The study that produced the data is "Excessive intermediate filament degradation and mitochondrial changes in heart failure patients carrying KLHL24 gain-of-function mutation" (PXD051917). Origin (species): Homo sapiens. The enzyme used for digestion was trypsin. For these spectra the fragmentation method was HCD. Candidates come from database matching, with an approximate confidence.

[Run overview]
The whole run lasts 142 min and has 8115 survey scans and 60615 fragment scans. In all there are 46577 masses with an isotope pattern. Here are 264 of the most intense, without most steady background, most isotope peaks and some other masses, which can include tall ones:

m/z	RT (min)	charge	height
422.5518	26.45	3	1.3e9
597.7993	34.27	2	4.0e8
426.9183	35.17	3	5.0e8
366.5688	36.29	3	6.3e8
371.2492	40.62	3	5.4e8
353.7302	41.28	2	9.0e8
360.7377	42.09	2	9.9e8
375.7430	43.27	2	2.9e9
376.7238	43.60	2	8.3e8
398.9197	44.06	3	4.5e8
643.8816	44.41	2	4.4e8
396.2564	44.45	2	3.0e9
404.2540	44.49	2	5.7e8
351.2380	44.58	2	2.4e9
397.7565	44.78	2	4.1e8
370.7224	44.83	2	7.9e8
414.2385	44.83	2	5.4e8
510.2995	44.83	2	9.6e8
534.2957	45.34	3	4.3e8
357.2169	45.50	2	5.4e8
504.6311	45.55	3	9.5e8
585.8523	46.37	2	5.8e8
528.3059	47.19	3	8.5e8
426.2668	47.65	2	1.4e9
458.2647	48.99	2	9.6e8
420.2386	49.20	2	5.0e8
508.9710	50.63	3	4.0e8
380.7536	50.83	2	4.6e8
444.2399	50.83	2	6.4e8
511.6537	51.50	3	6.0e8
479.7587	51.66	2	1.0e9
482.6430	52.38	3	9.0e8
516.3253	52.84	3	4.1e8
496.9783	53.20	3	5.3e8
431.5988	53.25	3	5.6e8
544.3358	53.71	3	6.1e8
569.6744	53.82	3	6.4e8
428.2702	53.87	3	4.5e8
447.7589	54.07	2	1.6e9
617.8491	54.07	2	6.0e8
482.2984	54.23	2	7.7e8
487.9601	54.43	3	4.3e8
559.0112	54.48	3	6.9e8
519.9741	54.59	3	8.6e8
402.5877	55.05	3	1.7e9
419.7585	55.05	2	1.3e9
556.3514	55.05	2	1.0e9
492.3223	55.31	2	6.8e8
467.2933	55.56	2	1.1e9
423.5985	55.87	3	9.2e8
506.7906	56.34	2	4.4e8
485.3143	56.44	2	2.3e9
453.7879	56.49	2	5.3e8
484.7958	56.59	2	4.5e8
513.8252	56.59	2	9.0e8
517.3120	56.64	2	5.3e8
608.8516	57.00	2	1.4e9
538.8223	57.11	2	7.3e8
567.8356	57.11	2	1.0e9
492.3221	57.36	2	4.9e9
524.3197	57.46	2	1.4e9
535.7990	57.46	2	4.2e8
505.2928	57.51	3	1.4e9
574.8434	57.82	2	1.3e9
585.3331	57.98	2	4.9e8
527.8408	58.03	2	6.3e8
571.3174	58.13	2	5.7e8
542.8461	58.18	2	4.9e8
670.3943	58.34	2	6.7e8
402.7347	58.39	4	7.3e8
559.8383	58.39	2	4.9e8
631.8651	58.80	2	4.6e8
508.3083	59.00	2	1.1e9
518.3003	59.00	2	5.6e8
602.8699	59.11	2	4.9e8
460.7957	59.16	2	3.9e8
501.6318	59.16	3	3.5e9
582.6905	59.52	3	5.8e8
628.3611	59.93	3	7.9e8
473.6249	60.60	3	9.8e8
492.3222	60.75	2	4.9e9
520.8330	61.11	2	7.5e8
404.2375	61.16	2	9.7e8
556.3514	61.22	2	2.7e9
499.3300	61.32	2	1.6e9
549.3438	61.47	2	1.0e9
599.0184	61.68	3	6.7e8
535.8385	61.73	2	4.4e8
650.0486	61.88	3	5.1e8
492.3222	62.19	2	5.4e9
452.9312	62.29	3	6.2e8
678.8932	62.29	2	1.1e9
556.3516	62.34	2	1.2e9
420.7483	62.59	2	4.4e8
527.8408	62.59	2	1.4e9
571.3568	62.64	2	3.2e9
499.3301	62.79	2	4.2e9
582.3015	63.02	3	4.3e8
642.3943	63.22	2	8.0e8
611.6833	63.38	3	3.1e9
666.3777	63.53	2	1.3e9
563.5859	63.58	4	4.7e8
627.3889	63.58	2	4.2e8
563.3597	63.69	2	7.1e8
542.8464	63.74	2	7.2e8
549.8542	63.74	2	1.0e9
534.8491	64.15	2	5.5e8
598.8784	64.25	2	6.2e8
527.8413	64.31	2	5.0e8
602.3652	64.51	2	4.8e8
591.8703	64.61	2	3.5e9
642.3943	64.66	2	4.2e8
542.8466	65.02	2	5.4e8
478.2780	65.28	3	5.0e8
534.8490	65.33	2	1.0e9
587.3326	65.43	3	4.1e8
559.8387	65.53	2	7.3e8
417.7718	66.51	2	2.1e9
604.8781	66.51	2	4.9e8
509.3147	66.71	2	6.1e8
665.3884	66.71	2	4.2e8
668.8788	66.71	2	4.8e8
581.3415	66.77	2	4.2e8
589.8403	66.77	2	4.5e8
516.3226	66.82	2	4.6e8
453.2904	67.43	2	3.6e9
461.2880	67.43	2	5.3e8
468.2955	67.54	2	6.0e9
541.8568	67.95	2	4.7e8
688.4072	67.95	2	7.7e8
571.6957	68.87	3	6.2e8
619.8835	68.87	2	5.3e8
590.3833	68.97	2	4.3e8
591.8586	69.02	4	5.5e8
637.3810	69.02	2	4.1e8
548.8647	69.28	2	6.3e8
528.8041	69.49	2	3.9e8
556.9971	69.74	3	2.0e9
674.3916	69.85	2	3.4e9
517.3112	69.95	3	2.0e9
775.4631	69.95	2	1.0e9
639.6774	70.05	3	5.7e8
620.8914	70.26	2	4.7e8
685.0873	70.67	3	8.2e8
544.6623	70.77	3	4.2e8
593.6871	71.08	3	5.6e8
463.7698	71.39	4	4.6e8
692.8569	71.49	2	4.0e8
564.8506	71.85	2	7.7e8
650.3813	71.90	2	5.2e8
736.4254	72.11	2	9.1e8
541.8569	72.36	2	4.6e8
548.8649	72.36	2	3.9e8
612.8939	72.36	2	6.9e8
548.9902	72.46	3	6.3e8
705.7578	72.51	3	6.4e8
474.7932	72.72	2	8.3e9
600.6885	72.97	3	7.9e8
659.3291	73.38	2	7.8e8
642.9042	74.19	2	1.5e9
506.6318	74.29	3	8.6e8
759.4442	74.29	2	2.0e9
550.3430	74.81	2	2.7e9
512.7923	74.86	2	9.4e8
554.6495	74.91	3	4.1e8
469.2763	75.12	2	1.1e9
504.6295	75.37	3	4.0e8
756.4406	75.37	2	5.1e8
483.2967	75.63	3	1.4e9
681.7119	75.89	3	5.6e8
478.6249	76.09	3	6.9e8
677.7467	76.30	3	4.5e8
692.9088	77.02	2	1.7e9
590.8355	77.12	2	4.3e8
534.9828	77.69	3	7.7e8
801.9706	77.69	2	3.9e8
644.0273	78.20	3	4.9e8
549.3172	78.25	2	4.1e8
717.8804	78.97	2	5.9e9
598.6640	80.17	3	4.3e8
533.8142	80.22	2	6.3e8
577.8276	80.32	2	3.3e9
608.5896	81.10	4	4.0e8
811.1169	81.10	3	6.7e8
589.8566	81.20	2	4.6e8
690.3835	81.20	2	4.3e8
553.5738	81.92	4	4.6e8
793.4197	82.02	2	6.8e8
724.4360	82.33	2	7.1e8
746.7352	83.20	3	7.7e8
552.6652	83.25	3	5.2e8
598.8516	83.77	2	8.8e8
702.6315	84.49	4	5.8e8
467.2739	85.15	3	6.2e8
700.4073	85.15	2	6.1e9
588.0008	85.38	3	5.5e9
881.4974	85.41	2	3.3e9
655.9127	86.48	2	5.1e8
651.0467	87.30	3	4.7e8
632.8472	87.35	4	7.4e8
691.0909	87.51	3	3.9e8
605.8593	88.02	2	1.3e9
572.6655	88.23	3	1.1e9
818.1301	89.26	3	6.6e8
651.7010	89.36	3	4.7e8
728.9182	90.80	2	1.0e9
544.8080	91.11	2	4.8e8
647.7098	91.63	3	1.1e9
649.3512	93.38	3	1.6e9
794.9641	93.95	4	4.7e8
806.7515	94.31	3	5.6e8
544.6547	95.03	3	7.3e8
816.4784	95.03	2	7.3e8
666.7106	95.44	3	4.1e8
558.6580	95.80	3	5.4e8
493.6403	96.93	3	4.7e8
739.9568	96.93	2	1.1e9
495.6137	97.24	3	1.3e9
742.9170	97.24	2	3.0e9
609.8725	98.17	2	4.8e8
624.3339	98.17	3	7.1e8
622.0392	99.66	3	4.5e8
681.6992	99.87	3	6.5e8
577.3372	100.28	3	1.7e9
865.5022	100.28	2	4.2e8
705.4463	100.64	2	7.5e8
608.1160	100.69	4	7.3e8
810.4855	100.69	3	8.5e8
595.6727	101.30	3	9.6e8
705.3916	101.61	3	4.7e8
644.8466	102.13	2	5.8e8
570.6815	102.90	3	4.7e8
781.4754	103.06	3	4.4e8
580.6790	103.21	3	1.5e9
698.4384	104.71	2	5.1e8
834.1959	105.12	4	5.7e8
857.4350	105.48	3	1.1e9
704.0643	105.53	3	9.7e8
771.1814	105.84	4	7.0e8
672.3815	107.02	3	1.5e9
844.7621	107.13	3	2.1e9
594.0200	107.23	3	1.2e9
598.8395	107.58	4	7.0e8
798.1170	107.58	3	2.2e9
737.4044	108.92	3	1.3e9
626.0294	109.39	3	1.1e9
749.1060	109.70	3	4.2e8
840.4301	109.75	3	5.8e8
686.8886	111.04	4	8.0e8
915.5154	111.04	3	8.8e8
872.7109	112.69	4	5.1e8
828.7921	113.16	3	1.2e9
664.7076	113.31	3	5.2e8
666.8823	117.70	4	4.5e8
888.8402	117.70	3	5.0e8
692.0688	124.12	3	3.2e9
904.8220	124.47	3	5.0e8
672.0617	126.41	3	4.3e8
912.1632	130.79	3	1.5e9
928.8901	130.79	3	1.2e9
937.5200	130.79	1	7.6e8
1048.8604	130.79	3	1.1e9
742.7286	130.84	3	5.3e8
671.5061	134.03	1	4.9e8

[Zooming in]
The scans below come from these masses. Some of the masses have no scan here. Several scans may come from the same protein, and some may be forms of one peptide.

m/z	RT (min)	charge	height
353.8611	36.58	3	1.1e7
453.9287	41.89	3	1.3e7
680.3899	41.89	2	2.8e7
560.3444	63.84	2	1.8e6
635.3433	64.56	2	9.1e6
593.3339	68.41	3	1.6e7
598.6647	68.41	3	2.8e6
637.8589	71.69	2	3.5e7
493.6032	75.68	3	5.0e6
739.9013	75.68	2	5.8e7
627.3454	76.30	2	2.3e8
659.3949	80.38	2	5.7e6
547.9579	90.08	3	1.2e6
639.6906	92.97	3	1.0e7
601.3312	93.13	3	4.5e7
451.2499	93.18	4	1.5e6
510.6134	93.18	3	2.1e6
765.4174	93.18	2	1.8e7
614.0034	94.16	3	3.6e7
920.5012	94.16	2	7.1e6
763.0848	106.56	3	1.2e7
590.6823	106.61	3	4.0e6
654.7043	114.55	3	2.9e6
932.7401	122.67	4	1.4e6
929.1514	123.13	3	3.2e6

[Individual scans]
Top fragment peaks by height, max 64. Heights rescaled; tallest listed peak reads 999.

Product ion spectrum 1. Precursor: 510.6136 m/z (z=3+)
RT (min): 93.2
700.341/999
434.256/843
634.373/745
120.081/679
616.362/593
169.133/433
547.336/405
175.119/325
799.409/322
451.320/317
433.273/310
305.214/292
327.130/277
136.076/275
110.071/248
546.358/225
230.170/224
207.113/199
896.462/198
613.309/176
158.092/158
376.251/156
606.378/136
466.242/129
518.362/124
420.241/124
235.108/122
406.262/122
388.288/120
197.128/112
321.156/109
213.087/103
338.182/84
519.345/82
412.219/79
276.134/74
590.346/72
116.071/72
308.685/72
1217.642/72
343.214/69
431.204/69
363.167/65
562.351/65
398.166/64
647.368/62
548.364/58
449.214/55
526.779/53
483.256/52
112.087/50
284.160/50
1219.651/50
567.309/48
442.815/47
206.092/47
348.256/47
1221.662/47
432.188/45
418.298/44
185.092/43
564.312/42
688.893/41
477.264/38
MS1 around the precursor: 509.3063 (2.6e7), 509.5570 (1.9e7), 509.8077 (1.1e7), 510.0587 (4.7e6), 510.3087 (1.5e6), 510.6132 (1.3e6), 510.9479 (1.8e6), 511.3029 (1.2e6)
Plausible peptides:
#1 (tmtpro)-ELSPVSFQYR | very strong
Annotated peaks: Imm-R-NH3 (112.087), Imm-F (120.081), Imm-Y (136.076), y1-NH3 (158.092), internal PV-CO (169.133), y1 (175.119), internal SP (185.092), internal PV (197.128), internal SF-CO (207.113), internal SF (235.108), internal FQ (276.134), internal SPV (284.160), cleaved tag (305.214), y2-NH3 (321.156), y2 (338.182), internal SFQ (363.167), a1 (406.262), b1 (434.256), y3-NH3 (449.214), y3 (466.242), a2 (519.345), b2 (547.336), a3 (606.378), y4 (613.309), b3-H2O (616.362), b3 (634.373), y5 (700.341), y6 (799.409), y7 (896.462)

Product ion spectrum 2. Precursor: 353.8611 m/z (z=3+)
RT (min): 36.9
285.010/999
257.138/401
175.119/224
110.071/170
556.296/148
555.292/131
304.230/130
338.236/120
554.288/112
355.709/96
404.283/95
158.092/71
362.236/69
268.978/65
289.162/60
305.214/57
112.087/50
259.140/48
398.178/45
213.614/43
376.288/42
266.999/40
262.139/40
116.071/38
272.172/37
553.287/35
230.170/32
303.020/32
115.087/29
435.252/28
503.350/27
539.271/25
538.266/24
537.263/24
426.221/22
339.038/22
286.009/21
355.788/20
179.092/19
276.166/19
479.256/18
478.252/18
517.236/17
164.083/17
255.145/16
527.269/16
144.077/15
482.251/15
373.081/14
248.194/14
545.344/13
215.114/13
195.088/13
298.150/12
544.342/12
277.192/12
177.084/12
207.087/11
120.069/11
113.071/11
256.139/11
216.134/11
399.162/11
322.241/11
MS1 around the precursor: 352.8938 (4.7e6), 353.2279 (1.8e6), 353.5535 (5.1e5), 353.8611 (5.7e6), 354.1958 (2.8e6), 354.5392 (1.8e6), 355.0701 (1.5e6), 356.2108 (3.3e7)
Plausible peptides: unknown

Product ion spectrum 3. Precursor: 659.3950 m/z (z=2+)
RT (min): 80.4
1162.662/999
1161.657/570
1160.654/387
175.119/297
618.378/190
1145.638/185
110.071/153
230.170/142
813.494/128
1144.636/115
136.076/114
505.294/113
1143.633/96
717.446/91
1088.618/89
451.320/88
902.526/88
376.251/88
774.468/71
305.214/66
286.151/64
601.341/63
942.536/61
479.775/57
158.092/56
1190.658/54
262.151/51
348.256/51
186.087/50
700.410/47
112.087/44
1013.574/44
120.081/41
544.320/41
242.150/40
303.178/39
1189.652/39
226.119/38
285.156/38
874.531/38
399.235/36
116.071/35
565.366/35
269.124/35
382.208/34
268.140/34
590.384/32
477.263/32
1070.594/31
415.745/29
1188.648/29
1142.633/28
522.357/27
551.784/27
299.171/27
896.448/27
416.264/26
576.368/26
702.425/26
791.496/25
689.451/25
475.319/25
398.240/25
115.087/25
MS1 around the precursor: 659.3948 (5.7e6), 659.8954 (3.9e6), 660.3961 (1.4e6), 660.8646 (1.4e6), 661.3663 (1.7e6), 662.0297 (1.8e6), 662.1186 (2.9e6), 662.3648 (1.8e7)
Plausible peptides:
#1 (tmtpro)-AELVGQLQR | very strong
Annotated peaks: Imm-R-NH3 (112.087), y1-NH3 (158.092), y1 (175.119), internal VGQ (285.156), y2-NH3 (286.151), internal GQL (299.171), y2 (303.178), cleaved tag (305.214), a1 (348.256), b1 (376.251), internal LVGQ (398.240), y3-NH3 (399.235), y3 (416.264), b2 (505.294), y4 (544.320), a3 (590.384), y5 (601.341), b3 (618.378), y6 (700.410), b4 (717.446), b5 (774.468), y7 (813.494), b6 (902.526), y8 (942.536)
Likely co-fragmented peptide: (tmtpro)-GITINAAHVEYSTAAR/3 at m/z 660.03, with b2 (475.319), b3 (576.368), b4 (689.451), b6 (874.531), y8 (896.448)

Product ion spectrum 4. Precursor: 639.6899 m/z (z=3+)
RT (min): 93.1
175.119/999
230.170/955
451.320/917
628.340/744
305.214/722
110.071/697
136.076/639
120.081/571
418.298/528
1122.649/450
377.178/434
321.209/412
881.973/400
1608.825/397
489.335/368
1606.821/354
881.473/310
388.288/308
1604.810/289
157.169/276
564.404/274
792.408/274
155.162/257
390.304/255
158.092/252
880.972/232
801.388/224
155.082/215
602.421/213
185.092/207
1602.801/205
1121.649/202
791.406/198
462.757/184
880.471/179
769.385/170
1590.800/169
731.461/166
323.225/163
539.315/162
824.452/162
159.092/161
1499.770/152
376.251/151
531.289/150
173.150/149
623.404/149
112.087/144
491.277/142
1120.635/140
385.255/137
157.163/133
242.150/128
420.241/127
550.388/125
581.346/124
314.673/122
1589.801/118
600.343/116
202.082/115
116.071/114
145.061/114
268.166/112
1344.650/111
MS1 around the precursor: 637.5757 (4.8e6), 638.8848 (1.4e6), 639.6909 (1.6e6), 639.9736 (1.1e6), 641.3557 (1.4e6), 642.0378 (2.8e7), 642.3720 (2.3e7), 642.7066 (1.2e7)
Plausible peptides:
#1 (tmtpro)-IALEFDK(tmtpro)DRSD | very strong
Annotated peaks: Imm-R-NH3 (112.087), Imm-F (120.081), cleaved tag (305.214), y3 (377.178), a1 (390.304), b1 (418.298), y5²⁺ (462.757), b2 (489.335), b3 (602.421), b4 (731.461), y10 (1499.770)

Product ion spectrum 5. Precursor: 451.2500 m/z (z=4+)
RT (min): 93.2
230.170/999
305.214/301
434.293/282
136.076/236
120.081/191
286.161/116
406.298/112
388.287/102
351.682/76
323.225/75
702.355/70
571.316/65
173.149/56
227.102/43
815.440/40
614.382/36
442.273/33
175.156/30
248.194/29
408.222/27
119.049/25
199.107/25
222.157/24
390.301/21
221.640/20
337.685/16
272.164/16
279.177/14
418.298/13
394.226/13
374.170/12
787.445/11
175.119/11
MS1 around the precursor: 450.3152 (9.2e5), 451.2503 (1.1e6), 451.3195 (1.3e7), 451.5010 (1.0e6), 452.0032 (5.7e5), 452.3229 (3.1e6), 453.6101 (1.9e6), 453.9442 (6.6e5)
Plausible peptides:
#1 (tmtpro)-HEMLPEFYK(tmtpro) | very strong
Annotated peaks: Imm-F (120.081), Imm-Y (136.076), b1²⁺ (221.640), b2²⁺ (286.161), cleaved tag (305.214), b3²⁺ (351.682), internal PEF (374.170), b4²⁺ (408.222), y1-NH3 (434.293), b1 (442.273), b2 (571.316), y2 (614.382), b3 (702.355), a4 (787.445), b4 (815.440)

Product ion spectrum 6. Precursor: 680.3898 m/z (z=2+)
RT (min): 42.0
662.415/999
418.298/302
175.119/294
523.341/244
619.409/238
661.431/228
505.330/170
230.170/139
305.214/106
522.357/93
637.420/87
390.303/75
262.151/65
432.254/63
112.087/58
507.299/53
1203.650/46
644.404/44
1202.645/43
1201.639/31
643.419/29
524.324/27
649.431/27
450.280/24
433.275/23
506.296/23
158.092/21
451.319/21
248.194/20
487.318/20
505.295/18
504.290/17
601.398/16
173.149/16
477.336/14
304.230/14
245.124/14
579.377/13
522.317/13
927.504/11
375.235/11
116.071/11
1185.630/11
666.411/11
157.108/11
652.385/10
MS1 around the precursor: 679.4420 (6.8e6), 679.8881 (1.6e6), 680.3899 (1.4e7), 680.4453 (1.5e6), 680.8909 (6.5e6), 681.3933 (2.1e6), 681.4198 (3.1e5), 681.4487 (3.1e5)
Plausible peptides:
#1 (tmtpro)-QSSSSGAK(tmtpro) | strong
Annotated peaks: cleaved tag (305.214), b1 (433.275), y1 (451.319), y2-NH3 (505.330), y2 (522.357), y3 (579.377), y4 (666.411), y7 (927.504)

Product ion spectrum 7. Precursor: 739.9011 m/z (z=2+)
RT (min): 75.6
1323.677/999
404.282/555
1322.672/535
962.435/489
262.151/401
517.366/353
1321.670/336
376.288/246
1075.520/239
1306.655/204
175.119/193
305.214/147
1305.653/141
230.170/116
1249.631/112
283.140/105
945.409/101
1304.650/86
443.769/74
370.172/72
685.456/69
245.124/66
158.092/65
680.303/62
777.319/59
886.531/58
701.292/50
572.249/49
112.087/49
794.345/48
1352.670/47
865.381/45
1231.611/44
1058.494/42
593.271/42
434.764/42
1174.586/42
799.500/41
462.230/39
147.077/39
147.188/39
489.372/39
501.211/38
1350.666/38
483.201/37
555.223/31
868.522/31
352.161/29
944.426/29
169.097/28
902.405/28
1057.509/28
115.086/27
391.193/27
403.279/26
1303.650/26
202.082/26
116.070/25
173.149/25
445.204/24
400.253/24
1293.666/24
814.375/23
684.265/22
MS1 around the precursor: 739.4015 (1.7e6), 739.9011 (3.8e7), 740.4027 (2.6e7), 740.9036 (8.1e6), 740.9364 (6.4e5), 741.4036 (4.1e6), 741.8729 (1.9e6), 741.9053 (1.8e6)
Plausible peptides:
#1 (tmtpro)-VLPANSMAESR | very strong
Annotated peaks: Imm-R-NH3 (112.087), y1-NH3 (158.092), internal PA (169.097), y1 (175.119), internal NS (202.082), y2-NH3 (245.124), y2 (262.151), internal PAN (283.140), cleaved tag (305.214), internal PANS (370.172), a1 (376.288), y3 (391.193), b1 (404.282), y4-NH3 (445.204), y4 (462.230), a2 (489.372), internal PANSM (501.211), b2 (517.366), internal PANSMA (572.249), y5 (593.271), y6 (680.303), b4 (685.456), y7-NH3 (777.319), y7 (794.345), b5 (799.500), y8 (865.381), b6-H2O (868.522), b6 (886.531), y9-H2O (944.426), y9-NH3 (945.409), y9 (962.435), y10-H2O (1057.509), y10-NH3 (1058.494), y10 (1075.520)

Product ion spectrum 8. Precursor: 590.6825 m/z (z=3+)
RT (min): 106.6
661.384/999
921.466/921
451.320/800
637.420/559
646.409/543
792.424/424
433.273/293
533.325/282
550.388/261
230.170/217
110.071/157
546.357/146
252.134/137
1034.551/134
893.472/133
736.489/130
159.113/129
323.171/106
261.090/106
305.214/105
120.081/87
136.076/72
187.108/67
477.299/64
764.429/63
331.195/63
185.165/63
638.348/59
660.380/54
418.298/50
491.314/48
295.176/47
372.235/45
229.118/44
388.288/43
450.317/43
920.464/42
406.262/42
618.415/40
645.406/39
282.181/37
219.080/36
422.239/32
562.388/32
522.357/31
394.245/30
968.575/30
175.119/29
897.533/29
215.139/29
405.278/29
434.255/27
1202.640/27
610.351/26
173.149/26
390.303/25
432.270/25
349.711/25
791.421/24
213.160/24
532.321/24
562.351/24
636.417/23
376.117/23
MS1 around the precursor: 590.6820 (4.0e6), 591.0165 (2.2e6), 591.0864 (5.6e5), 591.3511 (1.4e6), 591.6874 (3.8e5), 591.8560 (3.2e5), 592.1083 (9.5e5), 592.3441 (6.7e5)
Plausible peptides:
#1 (tmtpro)-QLDMELVSVK(tmtpro) | very strong
Annotated peaks: internal VS-CO (159.113), internal LV-CO (185.165), internal VS (187.108), internal LV (213.160), internal LD (229.118), internal ME (261.090), cleaved tag (305.214), internal DME (376.117), a1 (405.278), b1 (433.273), y1 (451.320), b2 (546.357), y2 (550.388), y3 (637.420), y9-H2O²⁺ (660.380), b3 (661.384), y4 (736.489), a4 (764.429), b4 (792.424), a5 (893.472), b5 (921.466), b6 (1034.551), b8-H2O (1202.640)

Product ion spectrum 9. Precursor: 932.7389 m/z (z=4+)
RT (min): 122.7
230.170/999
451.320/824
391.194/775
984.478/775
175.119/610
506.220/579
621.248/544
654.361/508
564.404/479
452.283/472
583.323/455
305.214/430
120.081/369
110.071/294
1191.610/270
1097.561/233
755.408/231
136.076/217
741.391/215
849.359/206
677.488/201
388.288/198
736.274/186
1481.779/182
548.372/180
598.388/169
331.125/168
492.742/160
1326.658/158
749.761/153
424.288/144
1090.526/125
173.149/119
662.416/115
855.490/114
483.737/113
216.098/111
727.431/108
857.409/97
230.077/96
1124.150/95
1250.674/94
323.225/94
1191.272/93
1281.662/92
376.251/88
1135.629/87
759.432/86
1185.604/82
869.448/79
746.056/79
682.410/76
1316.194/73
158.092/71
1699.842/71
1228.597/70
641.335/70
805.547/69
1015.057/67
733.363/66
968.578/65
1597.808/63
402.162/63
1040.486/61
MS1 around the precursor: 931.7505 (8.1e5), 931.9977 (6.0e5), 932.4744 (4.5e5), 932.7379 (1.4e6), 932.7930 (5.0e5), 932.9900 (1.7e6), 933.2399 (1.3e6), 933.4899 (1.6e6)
Plausible peptides:
#1 (tmtpro)-FMATNDLMTELQK(tmtpro)DSIK(tmtpro)LDDDSER | very strong
Annotated peaks: Imm-F (120.081), y1-NH3 (158.092), y1 (175.119), internal TN (216.098), internal ND (230.077), cleaved tag (305.214), internal TND (331.125), y3 (391.194), internal ATND (402.162), a1 (424.288), b1 (452.283), y4 (506.220), b2 (583.323), y5 (621.248), y8²⁺ (641.335), b3 (654.361), y6 (736.274), y10²⁺ (741.391), b4 (755.408), y7 (849.359), b5 (869.448), b6 (984.478), y12²⁺ (1015.057), b7 (1097.561), y14²⁺ (1135.629), b8 (1228.597), y16²⁺ (1250.674), y8 (1281.662), y17²⁺ (1316.194), y10 (1481.779), b12 (1699.842)

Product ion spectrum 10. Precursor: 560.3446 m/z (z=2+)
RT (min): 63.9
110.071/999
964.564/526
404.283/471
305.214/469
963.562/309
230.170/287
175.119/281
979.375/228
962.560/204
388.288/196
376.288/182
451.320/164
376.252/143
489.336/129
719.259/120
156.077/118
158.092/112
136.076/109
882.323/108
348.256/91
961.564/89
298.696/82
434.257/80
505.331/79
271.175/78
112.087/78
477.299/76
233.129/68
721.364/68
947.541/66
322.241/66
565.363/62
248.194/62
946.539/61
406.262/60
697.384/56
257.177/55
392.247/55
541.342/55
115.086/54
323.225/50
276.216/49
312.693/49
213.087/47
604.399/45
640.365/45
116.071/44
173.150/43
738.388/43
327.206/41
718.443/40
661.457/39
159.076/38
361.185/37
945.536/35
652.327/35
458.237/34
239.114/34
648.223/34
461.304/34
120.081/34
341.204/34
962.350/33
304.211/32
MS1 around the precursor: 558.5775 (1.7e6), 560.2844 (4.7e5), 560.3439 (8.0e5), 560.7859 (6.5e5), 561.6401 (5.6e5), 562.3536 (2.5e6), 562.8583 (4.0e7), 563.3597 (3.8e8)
Plausible peptides:
#1 (tmtpro)-SIVNQVR | strong
Annotated peaks: Imm-R-NH3 (112.087), y1-NH3 (158.092), y1 (175.119), cleaved tag (305.214), b1 (392.247), b2 (505.331), b3 (604.399), b4 (718.443)

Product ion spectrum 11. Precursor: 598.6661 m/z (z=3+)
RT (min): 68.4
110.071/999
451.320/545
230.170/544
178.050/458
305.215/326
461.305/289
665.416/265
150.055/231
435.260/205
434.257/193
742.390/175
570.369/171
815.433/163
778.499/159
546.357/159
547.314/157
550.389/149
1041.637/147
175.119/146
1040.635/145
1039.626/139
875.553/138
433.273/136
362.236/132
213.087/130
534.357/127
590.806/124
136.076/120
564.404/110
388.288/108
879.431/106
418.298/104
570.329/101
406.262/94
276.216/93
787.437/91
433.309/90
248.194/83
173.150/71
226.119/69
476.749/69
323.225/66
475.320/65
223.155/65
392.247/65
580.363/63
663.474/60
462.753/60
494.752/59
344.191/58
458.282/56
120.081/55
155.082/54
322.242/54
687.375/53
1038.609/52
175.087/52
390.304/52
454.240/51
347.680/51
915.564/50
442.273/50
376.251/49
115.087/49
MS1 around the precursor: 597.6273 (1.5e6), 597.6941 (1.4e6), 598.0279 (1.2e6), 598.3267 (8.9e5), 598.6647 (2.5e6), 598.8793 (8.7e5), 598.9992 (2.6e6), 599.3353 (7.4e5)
Plausible peptides:
#1 (tmtpro)-QNM(ox)GQHLDVK(tmtpro) | very strong
Annotated peaks: Imm-H (110.071), cleaved tag (305.215), b1 (433.273), y1-H2O (433.309), y1 (451.320), y5²⁺ (458.282), b2 (547.314), y2 (550.389), y3 (665.416), b4-CH4SO (687.375), y4 (778.499), b5-CH4SO (815.433), b5 (879.431), y5 (915.564)

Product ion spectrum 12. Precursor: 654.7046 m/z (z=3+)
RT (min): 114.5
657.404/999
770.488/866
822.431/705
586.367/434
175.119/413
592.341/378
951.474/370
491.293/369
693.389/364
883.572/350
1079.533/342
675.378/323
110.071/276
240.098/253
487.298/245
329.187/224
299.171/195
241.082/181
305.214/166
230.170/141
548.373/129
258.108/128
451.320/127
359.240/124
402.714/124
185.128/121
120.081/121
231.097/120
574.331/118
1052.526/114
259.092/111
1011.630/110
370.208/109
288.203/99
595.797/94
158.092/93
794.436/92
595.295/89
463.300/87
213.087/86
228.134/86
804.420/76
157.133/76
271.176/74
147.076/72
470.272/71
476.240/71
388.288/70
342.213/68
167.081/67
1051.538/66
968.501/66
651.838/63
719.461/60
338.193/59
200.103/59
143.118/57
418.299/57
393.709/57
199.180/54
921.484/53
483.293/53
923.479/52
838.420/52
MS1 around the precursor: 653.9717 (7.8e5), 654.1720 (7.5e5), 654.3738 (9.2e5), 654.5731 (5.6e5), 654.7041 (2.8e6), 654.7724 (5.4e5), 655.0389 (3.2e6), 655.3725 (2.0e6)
Plausible peptides:
#1 (tmtpro)-WTTEEQLLAVQAIR | very strong
Annotated peaks: internal LA-CO (157.133), y1-NH3 (158.092), y1 (175.119), internal LA (185.128), internal QA (200.103), internal TE-H2O (213.087), internal VQ (228.134), internal TE (231.097), internal EQ-H2O (240.098), internal EE-H2O (241.082), internal EQ (258.108), internal EE (259.092), y2-NH3 (271.176), y2 (288.203), internal AVQ (299.171), cleaved tag (305.214), y3-NH3 (342.213), y3 (359.240), internal AVQA (370.208), a1 (463.300), y4-NH3 (470.272), y4 (487.298), b1 (491.293), b2-H2O (574.331), y5 (586.367), b2 (592.341), y6 (657.404), b3-H2O (675.378), b3 (693.389), y7 (770.488), a4 (794.436), b4-H2O (804.420), b4 (822.431), y8 (883.572), a5 (923.479), b5 (951.474), y9 (1011.630), a6 (1051.538), b6 (1079.533)

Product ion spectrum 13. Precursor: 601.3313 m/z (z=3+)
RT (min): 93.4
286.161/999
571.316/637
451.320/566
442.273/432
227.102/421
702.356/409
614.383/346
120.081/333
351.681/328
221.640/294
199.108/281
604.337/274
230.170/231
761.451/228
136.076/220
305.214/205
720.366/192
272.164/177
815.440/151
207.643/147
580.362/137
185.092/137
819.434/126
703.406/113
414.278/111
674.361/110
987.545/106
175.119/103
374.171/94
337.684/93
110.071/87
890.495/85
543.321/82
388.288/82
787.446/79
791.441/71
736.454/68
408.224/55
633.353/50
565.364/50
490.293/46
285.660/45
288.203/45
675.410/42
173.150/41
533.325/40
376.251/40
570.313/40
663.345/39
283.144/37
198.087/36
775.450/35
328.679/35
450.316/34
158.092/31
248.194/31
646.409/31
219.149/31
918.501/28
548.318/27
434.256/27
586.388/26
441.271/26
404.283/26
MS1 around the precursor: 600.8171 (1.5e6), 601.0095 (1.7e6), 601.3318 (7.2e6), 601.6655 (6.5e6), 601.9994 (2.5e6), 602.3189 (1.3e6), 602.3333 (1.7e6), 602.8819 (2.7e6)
Same neutral mass as scan 5, at another charge and at about the same time. The peaks in common include that scan's b1²⁺, b2, b2²⁺, b3, b3²⁺, b4, b4²⁺ and y2.
Plausible peptides:
#1 (tmtpro)-HEMLPEFYK(tmtpro) | very strong
Annotated peaks: Imm-H (110.071), Imm-F (120.081), Imm-Y (136.076), internal PE-CO (199.108), b1²⁺ (221.640), internal PE (227.102), b2²⁺ (286.161), cleaved tag (305.214), b3²⁺ (351.681), internal EML (374.171), b4²⁺ (408.224), a1 (414.278), b1 (442.273), y1 (451.320), a2 (543.321), b2 (571.316), y2 (614.383), a3 (674.361), b3 (702.356), y3 (761.451), a4 (787.446), b4 (815.440), y4 (890.495), y5 (987.545)

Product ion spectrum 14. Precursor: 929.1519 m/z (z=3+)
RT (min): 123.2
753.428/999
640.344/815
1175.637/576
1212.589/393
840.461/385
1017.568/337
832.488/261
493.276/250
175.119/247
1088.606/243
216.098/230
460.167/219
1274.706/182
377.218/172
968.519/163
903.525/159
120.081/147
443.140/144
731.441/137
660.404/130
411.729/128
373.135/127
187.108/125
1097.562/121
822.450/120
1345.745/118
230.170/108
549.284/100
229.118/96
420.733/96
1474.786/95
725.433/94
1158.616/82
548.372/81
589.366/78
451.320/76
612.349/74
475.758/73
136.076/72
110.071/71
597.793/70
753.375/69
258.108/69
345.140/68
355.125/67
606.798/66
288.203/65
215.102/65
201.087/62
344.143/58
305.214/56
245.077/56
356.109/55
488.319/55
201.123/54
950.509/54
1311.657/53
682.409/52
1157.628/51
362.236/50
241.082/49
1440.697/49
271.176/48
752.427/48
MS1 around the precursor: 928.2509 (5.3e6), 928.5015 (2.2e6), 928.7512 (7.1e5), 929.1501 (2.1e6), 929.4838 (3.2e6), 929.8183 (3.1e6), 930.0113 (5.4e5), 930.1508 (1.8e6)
Plausible peptides:
#1 (tmtpro)-GMFLSQEDVEAVSANATAATTVLR | very strong
Annotated peaks: Imm-F (120.081), y1 (175.119), internal VS (187.108), internal EA (201.087), internal LS (201.123), internal DV (215.102), internal SQ (216.098), internal VE (229.118), internal ED (245.077), internal QE (258.108), y2-NH3 (271.176), y2 (288.203), cleaved tag (305.214), internal EDV (344.143), internal SQE (345.140), internal QED-H2O (355.125), b1 (362.236), internal QED (373.135), internal SQED (460.167), y4 (488.319), b2 (493.276), y5 (589.366), a3 (612.349), b3 (640.344), y6 (660.404), a4 (725.433), y7 (731.441), b4 (753.428), b5-H2O (822.450), y8 (832.488), b5 (840.461), y9 (903.525), b6-H2O (950.509), b6 (968.519), y10 (1017.568), y11 (1088.606), b7 (1097.562), y12-H2O (1157.628), y12-NH3 (1158.616), y12 (1175.637), b8 (1212.589), y13 (1274.706), b9 (1311.657), y14 (1345.745), b10 (1440.697), y15 (1474.786)

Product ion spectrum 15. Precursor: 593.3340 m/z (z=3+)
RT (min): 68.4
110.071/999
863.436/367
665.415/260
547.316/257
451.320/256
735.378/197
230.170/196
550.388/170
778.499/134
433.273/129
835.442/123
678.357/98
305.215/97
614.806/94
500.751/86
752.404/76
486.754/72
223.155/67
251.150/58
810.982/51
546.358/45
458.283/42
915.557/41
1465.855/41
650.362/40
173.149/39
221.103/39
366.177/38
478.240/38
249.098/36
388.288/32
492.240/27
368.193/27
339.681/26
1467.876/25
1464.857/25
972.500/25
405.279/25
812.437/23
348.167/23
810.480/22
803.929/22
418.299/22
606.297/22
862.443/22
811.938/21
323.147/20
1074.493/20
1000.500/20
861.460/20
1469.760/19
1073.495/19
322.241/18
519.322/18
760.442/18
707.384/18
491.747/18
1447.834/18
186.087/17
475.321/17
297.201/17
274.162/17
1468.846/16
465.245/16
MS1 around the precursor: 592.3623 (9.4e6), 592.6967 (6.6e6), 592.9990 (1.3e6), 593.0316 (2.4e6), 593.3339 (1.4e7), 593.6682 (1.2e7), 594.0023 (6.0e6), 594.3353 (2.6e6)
Against scan 11, the neutral mass is about 16.00 Da lighter. Shared peaks include scan 11's b1, b2, y1, y2, y3, y4, y5 and y5²⁺. Moved by the same mass: scan 11's b5 to 863.436.
Plausible peptides:
#1 (tmtpro)-QNMGQHLDVK(tmtpro) | very strong
Annotated peaks: Imm-H (110.071), internal GQ (186.087), internal HL-CO (223.155), internal HL (251.150), cleaved tag (305.215), internal GQH (323.147), internal HLD (366.177), a1 (405.279), b1 (433.273), y1 (451.320), y5²⁺ (458.283), internal HLDV (465.245), b6-H2O²⁺ (491.747), b6-NH3²⁺ (492.240), b6²⁺ (500.751), a2 (519.322), b2 (547.316), y2 (550.388), b8-NH3²⁺ (606.297), b8²⁺ (614.806), a3 (650.362), y3 (665.415), b3 (678.357), a4 (707.384), b4 (735.378), y4 (778.499), a5 (835.442), b5 (863.436), y5 (915.557), a6 (972.500), b6 (1000.500)

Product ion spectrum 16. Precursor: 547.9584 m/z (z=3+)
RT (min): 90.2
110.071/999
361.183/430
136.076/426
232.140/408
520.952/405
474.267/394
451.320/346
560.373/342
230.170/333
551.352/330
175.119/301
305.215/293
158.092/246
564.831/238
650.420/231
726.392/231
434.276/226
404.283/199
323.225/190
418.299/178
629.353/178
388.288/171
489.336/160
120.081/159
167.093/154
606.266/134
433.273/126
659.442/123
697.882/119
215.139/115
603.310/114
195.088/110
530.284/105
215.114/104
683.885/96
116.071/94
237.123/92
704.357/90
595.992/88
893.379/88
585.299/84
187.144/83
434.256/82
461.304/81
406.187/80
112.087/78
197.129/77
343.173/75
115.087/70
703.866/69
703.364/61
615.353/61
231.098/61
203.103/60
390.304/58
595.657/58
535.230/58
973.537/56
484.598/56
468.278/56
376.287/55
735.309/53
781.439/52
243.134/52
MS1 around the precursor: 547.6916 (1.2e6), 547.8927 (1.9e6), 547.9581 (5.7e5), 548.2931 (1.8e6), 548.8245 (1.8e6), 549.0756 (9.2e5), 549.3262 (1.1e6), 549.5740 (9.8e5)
Plausible peptides:
#1 (tmtpro)-VFVVGTEAEAC(cam)R | very strong
Annotated peaks: Imm-R-NH3 (112.087), Imm-F (120.081), y1-NH3 (158.092), y1 (175.119), cleaved tag (305.215), a1 (376.287), b1 (404.283), y3 (406.187), y4 (535.230), b2 (551.352), y5 (606.266), b3 (650.420), y6 (735.309), y8 (893.379)

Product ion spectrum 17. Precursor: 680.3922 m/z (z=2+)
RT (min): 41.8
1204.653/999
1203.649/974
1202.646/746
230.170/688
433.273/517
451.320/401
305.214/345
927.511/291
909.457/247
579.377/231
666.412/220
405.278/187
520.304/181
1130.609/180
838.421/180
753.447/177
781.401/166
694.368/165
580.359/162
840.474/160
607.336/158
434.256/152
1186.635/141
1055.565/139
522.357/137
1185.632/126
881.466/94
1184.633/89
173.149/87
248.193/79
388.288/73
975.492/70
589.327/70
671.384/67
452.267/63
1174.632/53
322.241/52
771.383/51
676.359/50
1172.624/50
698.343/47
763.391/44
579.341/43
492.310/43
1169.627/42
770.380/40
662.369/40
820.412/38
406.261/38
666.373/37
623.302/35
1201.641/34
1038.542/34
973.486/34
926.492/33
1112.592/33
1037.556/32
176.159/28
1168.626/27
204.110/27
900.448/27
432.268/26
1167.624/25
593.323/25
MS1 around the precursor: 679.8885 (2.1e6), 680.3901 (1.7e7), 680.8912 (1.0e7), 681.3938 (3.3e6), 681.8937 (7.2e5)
The same precursor as scan 6 and at about the same time. Shared peaks include that scan's b1, y1, y2, y3, y4 and y7.
Plausible peptides:
#1 (tmtpro)-QSSSSGAK(tmtpro) | very strong
Annotated peaks: cleaved tag (305.214), a1 (405.278), b1 (433.273), y1 (451.320), a2 (492.310), b2 (520.304), y2 (522.357), a3 (579.341), y3 (579.377), b3-H2O (589.327), b3 (607.336), a4 (666.373), y4 (666.412), parent-H2O²⁺ (671.384), b4-H2O (676.359), b4 (694.368), y5 (753.447), b5-H2O (763.391), b5 (781.401), b6-H2O (820.412), b6 (838.421), y6 (840.474), a7 (881.466), b7 (909.457), y7 (927.511)

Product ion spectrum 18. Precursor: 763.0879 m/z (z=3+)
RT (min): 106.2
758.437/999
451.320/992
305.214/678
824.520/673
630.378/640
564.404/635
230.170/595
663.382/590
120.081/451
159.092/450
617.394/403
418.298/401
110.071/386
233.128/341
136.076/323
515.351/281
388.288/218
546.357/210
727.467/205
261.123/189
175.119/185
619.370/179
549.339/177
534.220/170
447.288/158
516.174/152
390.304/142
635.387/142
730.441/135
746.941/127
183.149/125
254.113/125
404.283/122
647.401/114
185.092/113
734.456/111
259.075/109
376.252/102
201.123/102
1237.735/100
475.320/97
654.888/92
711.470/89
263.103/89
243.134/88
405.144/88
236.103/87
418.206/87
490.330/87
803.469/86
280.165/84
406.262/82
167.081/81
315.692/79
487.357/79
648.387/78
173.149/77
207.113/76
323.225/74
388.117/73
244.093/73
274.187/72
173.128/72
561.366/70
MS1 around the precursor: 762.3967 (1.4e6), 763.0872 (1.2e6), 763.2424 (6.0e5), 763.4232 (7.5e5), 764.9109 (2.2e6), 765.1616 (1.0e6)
Plausible peptides:
#1 (tmtpro)-PLDQPSSFDATPYIK(tmtpro) | very strong
Annotated peaks: Imm-F (120.081), Imm-Y (136.076), cleaved tag (305.214), y1 (451.320), a2 (487.357), b2 (515.351), internal PSSFD (534.220), y2 (564.404), b3 (630.378), y3 (727.467), a4 (730.441), b4 (758.437), y4 (824.520)

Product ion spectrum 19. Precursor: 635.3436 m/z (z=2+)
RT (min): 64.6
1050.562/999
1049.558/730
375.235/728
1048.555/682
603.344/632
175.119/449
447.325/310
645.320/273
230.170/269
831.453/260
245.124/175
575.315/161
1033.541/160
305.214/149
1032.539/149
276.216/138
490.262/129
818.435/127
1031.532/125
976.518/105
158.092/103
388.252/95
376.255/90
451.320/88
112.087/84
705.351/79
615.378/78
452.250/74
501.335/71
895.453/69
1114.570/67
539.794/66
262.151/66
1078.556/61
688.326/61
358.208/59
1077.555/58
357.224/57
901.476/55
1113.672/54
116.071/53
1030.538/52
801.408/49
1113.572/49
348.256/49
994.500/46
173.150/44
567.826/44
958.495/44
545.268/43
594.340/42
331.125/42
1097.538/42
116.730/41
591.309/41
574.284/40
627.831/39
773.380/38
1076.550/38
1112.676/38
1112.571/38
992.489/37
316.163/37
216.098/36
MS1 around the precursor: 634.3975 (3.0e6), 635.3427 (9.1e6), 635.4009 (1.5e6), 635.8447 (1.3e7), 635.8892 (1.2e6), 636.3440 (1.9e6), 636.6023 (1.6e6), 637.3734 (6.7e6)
Plausible peptides:
#1 (tmtpro)-M(ox)INTDLSR | very strong
Annotated peaks: Imm-R-NH3 (112.087), y1-NH3 (158.092), y1 (175.119), y2-NH3 (245.124), y2 (262.151), cleaved tag (305.214), internal NTD (331.125), y3-H2O (357.224), y3-NH3 (358.208), y3 (375.235), b1 (452.250), y4 (490.262), b2-CH4SO (501.335), y5-NH3 (574.284), y5 (591.309), parent-CH4SO²⁺ (603.344), b3-CH4SO (615.378), y6-NH3 (688.326), y6 (705.351), y7-NH3 (801.408), y7 (818.435), b5-CH4SO (831.453), b5 (895.453), b7-H2O (1077.555), b7-H2O M+1 (1078.556)

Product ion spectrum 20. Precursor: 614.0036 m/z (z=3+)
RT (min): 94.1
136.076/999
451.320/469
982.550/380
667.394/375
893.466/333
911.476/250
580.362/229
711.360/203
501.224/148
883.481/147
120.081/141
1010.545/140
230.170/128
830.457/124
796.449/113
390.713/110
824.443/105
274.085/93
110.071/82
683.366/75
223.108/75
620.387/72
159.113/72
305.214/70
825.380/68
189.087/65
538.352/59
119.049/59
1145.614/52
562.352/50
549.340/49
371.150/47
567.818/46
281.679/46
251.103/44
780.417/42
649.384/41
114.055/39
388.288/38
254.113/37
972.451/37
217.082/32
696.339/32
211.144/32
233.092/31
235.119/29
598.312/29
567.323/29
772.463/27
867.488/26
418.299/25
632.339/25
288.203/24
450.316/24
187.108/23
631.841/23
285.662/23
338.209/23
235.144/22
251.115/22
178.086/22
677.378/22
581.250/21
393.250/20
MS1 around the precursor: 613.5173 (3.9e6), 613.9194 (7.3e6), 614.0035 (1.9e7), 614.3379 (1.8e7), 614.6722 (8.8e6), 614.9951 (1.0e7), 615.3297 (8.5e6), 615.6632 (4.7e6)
Plausible peptides:
#1 (ac)-AC(cam)ARPLISVYSEK(tmtpro) | very strong
Annotated peaks: b1 (114.055), Imm-Y (136.076), internal SV-CO (159.113), internal SV (187.108), internal SE-CO (189.087), internal PL (211.144), internal SE (217.082), internal YS-CO (223.108), internal YS-H2O (233.092), internal YS (251.103), b4²⁺ (251.115), b2 (274.085), y2-H2O²⁺ (281.679), cleaved tag (305.214), y1 (451.320), b4 (501.224), y2-H2O (562.352), y2 (580.362), b5-NH3 (581.250), y3-H2O (649.384), y3 (667.394), a6 (683.366), b6 (711.360), a7 (796.449), b7 (824.443), y4 (830.457), a8 (883.481), b8-H2O (893.466), b8 (911.476), a9 (982.550), b9 (1010.545)
Likely co-fragmented peptide: (tmtpro)-MMEEFVPHSK(tmtpro)/3 at m/z 615.00, with y2 (538.352), b3 (696.339), y4 (772.463), b4 (825.380), b5 (972.451)

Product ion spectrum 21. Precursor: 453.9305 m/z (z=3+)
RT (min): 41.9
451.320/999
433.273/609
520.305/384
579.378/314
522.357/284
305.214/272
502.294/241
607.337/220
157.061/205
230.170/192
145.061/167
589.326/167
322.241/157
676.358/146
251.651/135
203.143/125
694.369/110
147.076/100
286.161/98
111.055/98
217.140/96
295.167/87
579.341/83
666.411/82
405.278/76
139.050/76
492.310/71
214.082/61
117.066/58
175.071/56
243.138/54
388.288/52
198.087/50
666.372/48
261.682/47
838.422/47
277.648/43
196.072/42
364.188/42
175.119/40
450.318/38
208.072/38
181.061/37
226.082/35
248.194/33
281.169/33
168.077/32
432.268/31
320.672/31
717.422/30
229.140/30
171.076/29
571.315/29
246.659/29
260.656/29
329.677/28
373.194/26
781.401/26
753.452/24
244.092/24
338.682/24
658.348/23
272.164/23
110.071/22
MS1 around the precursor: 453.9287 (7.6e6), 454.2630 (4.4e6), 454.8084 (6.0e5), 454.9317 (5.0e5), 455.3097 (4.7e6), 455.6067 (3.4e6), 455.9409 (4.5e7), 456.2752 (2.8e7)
The same neutral mass as scan 17, in a different charge state and at about the same time. Shared peaks include that scan's b3, b4, b5, b6, y1, y2, y3 and y4.
Plausible peptides:
#1 (tmtpro)-QSSSSGAK(tmtpro) | very strong
Annotated peaks: internal SG-CO (117.066), internal SG (145.061), internal SS-CO (147.076), internal SS-H2O (157.061), internal SS (175.071), y2²⁺ (261.682), cleaved tag (305.214), a1 (405.278), b1 (433.273), y1 (451.320), a2 (492.310), b2-H2O (502.294), b2 (520.305), y2 (522.357), a3 (579.341), y3 (579.378), b3-H2O (589.326), b3 (607.337), a4 (666.372), y4 (666.411), b4-H2O (676.358), b4 (694.369), b5 (781.401), b6 (838.422)

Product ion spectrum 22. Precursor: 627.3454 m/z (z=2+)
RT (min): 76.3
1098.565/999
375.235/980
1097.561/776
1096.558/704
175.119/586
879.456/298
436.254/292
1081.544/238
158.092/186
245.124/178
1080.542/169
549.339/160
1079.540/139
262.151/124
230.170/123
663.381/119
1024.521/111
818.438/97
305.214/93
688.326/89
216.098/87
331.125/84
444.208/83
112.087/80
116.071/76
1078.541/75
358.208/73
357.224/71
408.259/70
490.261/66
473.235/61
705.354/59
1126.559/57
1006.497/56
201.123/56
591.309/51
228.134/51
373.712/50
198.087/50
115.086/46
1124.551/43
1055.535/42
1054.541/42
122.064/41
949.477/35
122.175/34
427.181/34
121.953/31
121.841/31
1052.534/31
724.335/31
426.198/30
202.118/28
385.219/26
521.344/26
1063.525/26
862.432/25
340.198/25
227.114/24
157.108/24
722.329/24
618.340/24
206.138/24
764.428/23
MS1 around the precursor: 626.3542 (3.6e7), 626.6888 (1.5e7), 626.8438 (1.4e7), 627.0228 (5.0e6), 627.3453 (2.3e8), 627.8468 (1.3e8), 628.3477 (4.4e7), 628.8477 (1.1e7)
Relative to scan 19, this peptide measures about 16.00 Da lighter. Shared peaks include scan 19's y1, y2, y3, y4, y5, y6 and y7. Moved by the same mass: that scan's b1 to 436.254, b5 to 879.456.
Plausible peptides:
#1 (tmtpro)-MINTDLSR | very strong
Annotated peaks: Imm-R-NH3 (112.087), y1-H2O (157.108), y1-NH3 (158.092), y1 (175.119), internal NT-H2O (198.087), internal LS (201.123), internal NT (216.098), internal IN (228.134), y2-NH3 (245.124), y2 (262.151), cleaved tag (305.214), internal NTD (331.125), y3-H2O (357.224), y3-NH3 (358.208), y3 (375.235), a1 (408.259), b1 (436.254), internal INTD (444.208), y4-NH3 (473.235), y4 (490.261), a2 (521.344), b2 (549.339), y5 (591.309), parent-H2O²⁺ (618.340), b3 (663.381), y6-NH3 (688.326), y6 (705.354), b4 (764.428), y7 (818.438), b5-NH3 (862.432), b5 (879.456)

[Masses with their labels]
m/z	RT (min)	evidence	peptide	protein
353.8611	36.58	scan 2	unlabelled	-
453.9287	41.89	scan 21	(tmtpro)-QSSSSGAK(tmtpro)	JPH2
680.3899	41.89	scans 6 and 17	(tmtpro)-QSSSSGAK(tmtpro)	JPH2
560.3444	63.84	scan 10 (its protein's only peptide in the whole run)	(tmtpro)-SIVNQVR	DCAF5 (rests on one peptide)
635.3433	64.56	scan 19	(tmtpro)-M(ox)INTDLSR	RPL4
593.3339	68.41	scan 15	(tmtpro)-QNMGQHLDVK(tmtpro)	ATP2B4
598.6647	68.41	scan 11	(tmtpro)-QNM(ox)GQHLDVK(tmtpro)	ATP2B4
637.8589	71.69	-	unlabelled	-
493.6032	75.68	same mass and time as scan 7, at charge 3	(tmtpro)-VLPANSMAESR	ATP2B4
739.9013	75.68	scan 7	(tmtpro)-VLPANSMAESR	ATP2B4
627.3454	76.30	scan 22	(tmtpro)-MINTDLSR	RPL4
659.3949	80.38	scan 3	(tmtpro)-AELVGQLQR	LHPP
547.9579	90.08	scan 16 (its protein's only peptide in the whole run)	(tmtpro)-VFVVGTEAEAC(cam)R	SCAF1 (rests on one peptide)
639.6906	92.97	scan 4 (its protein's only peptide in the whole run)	(tmtpro)-IALEFDK(tmtpro)DRSD	LACTB (rests on one peptide)
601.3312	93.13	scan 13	(tmtpro)-HEMLPEFYK(tmtpro)	CAND1
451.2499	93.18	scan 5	(tmtpro)-HEMLPEFYK(tmtpro)	CAND1
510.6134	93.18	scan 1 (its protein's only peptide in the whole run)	(tmtpro)-ELSPVSFQYR	RWDD4 (rests on one peptide)
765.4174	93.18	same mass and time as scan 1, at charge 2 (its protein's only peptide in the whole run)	(tmtpro)-ELSPVSFQYR	RWDD4 (rests on one peptide)
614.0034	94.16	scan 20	(ac)-AC(cam)ARPLISVYSEK(tmtpro)	RPL4
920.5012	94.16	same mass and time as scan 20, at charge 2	(ac)-AC(cam)ARPLISVYSEK(tmtpro)	RPL4
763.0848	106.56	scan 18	(tmtpro)-PLDQPSSFDATPYIK(tmtpro)	CAND1
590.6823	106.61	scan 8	(tmtpro)-QLDMELVSVK(tmtpro)	RCOR1
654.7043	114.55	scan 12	(tmtpro)-WTTEEQLLAVQAIR	RCOR1
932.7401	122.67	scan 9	(tmtpro)-FMATNDLMTELQK(tmtpro)DSIK(tmtpro)LDDDSER	CAND1
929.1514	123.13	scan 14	(tmtpro)-GMFLSQEDVEAVSANATAATTVLR	RCOR1

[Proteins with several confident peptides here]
- Scans 5, 9, 13 and 18: 3 peptides of Cullin-associated NEDD8-dissociated protein 1 (CAND1, Q86VP6). These scans cover residues 24-47, 365-373 and 552-566 of its 1230 residues.
- Scans 7, 11 and 15: 2 peptides of Plasma membrane calcium-transporting ATPase 4 (ATP2B4, P23634). These scans cover residues 8-18 and 1123-1132 of its 1241 residues.
- Scans 8, 12 and 14: 3 peptides of REST corepressor 1 (RCOR1, Q9UKL0). These scans cover residues 316-349 and 386-399 of its 485 residues.
- Scans 19, 20 and 22: 2 peptides of Large ribosomal subunit protein uL4 (RPL4, P36578). These scans cover residues 2-14 and 284-291 of its 427 residues.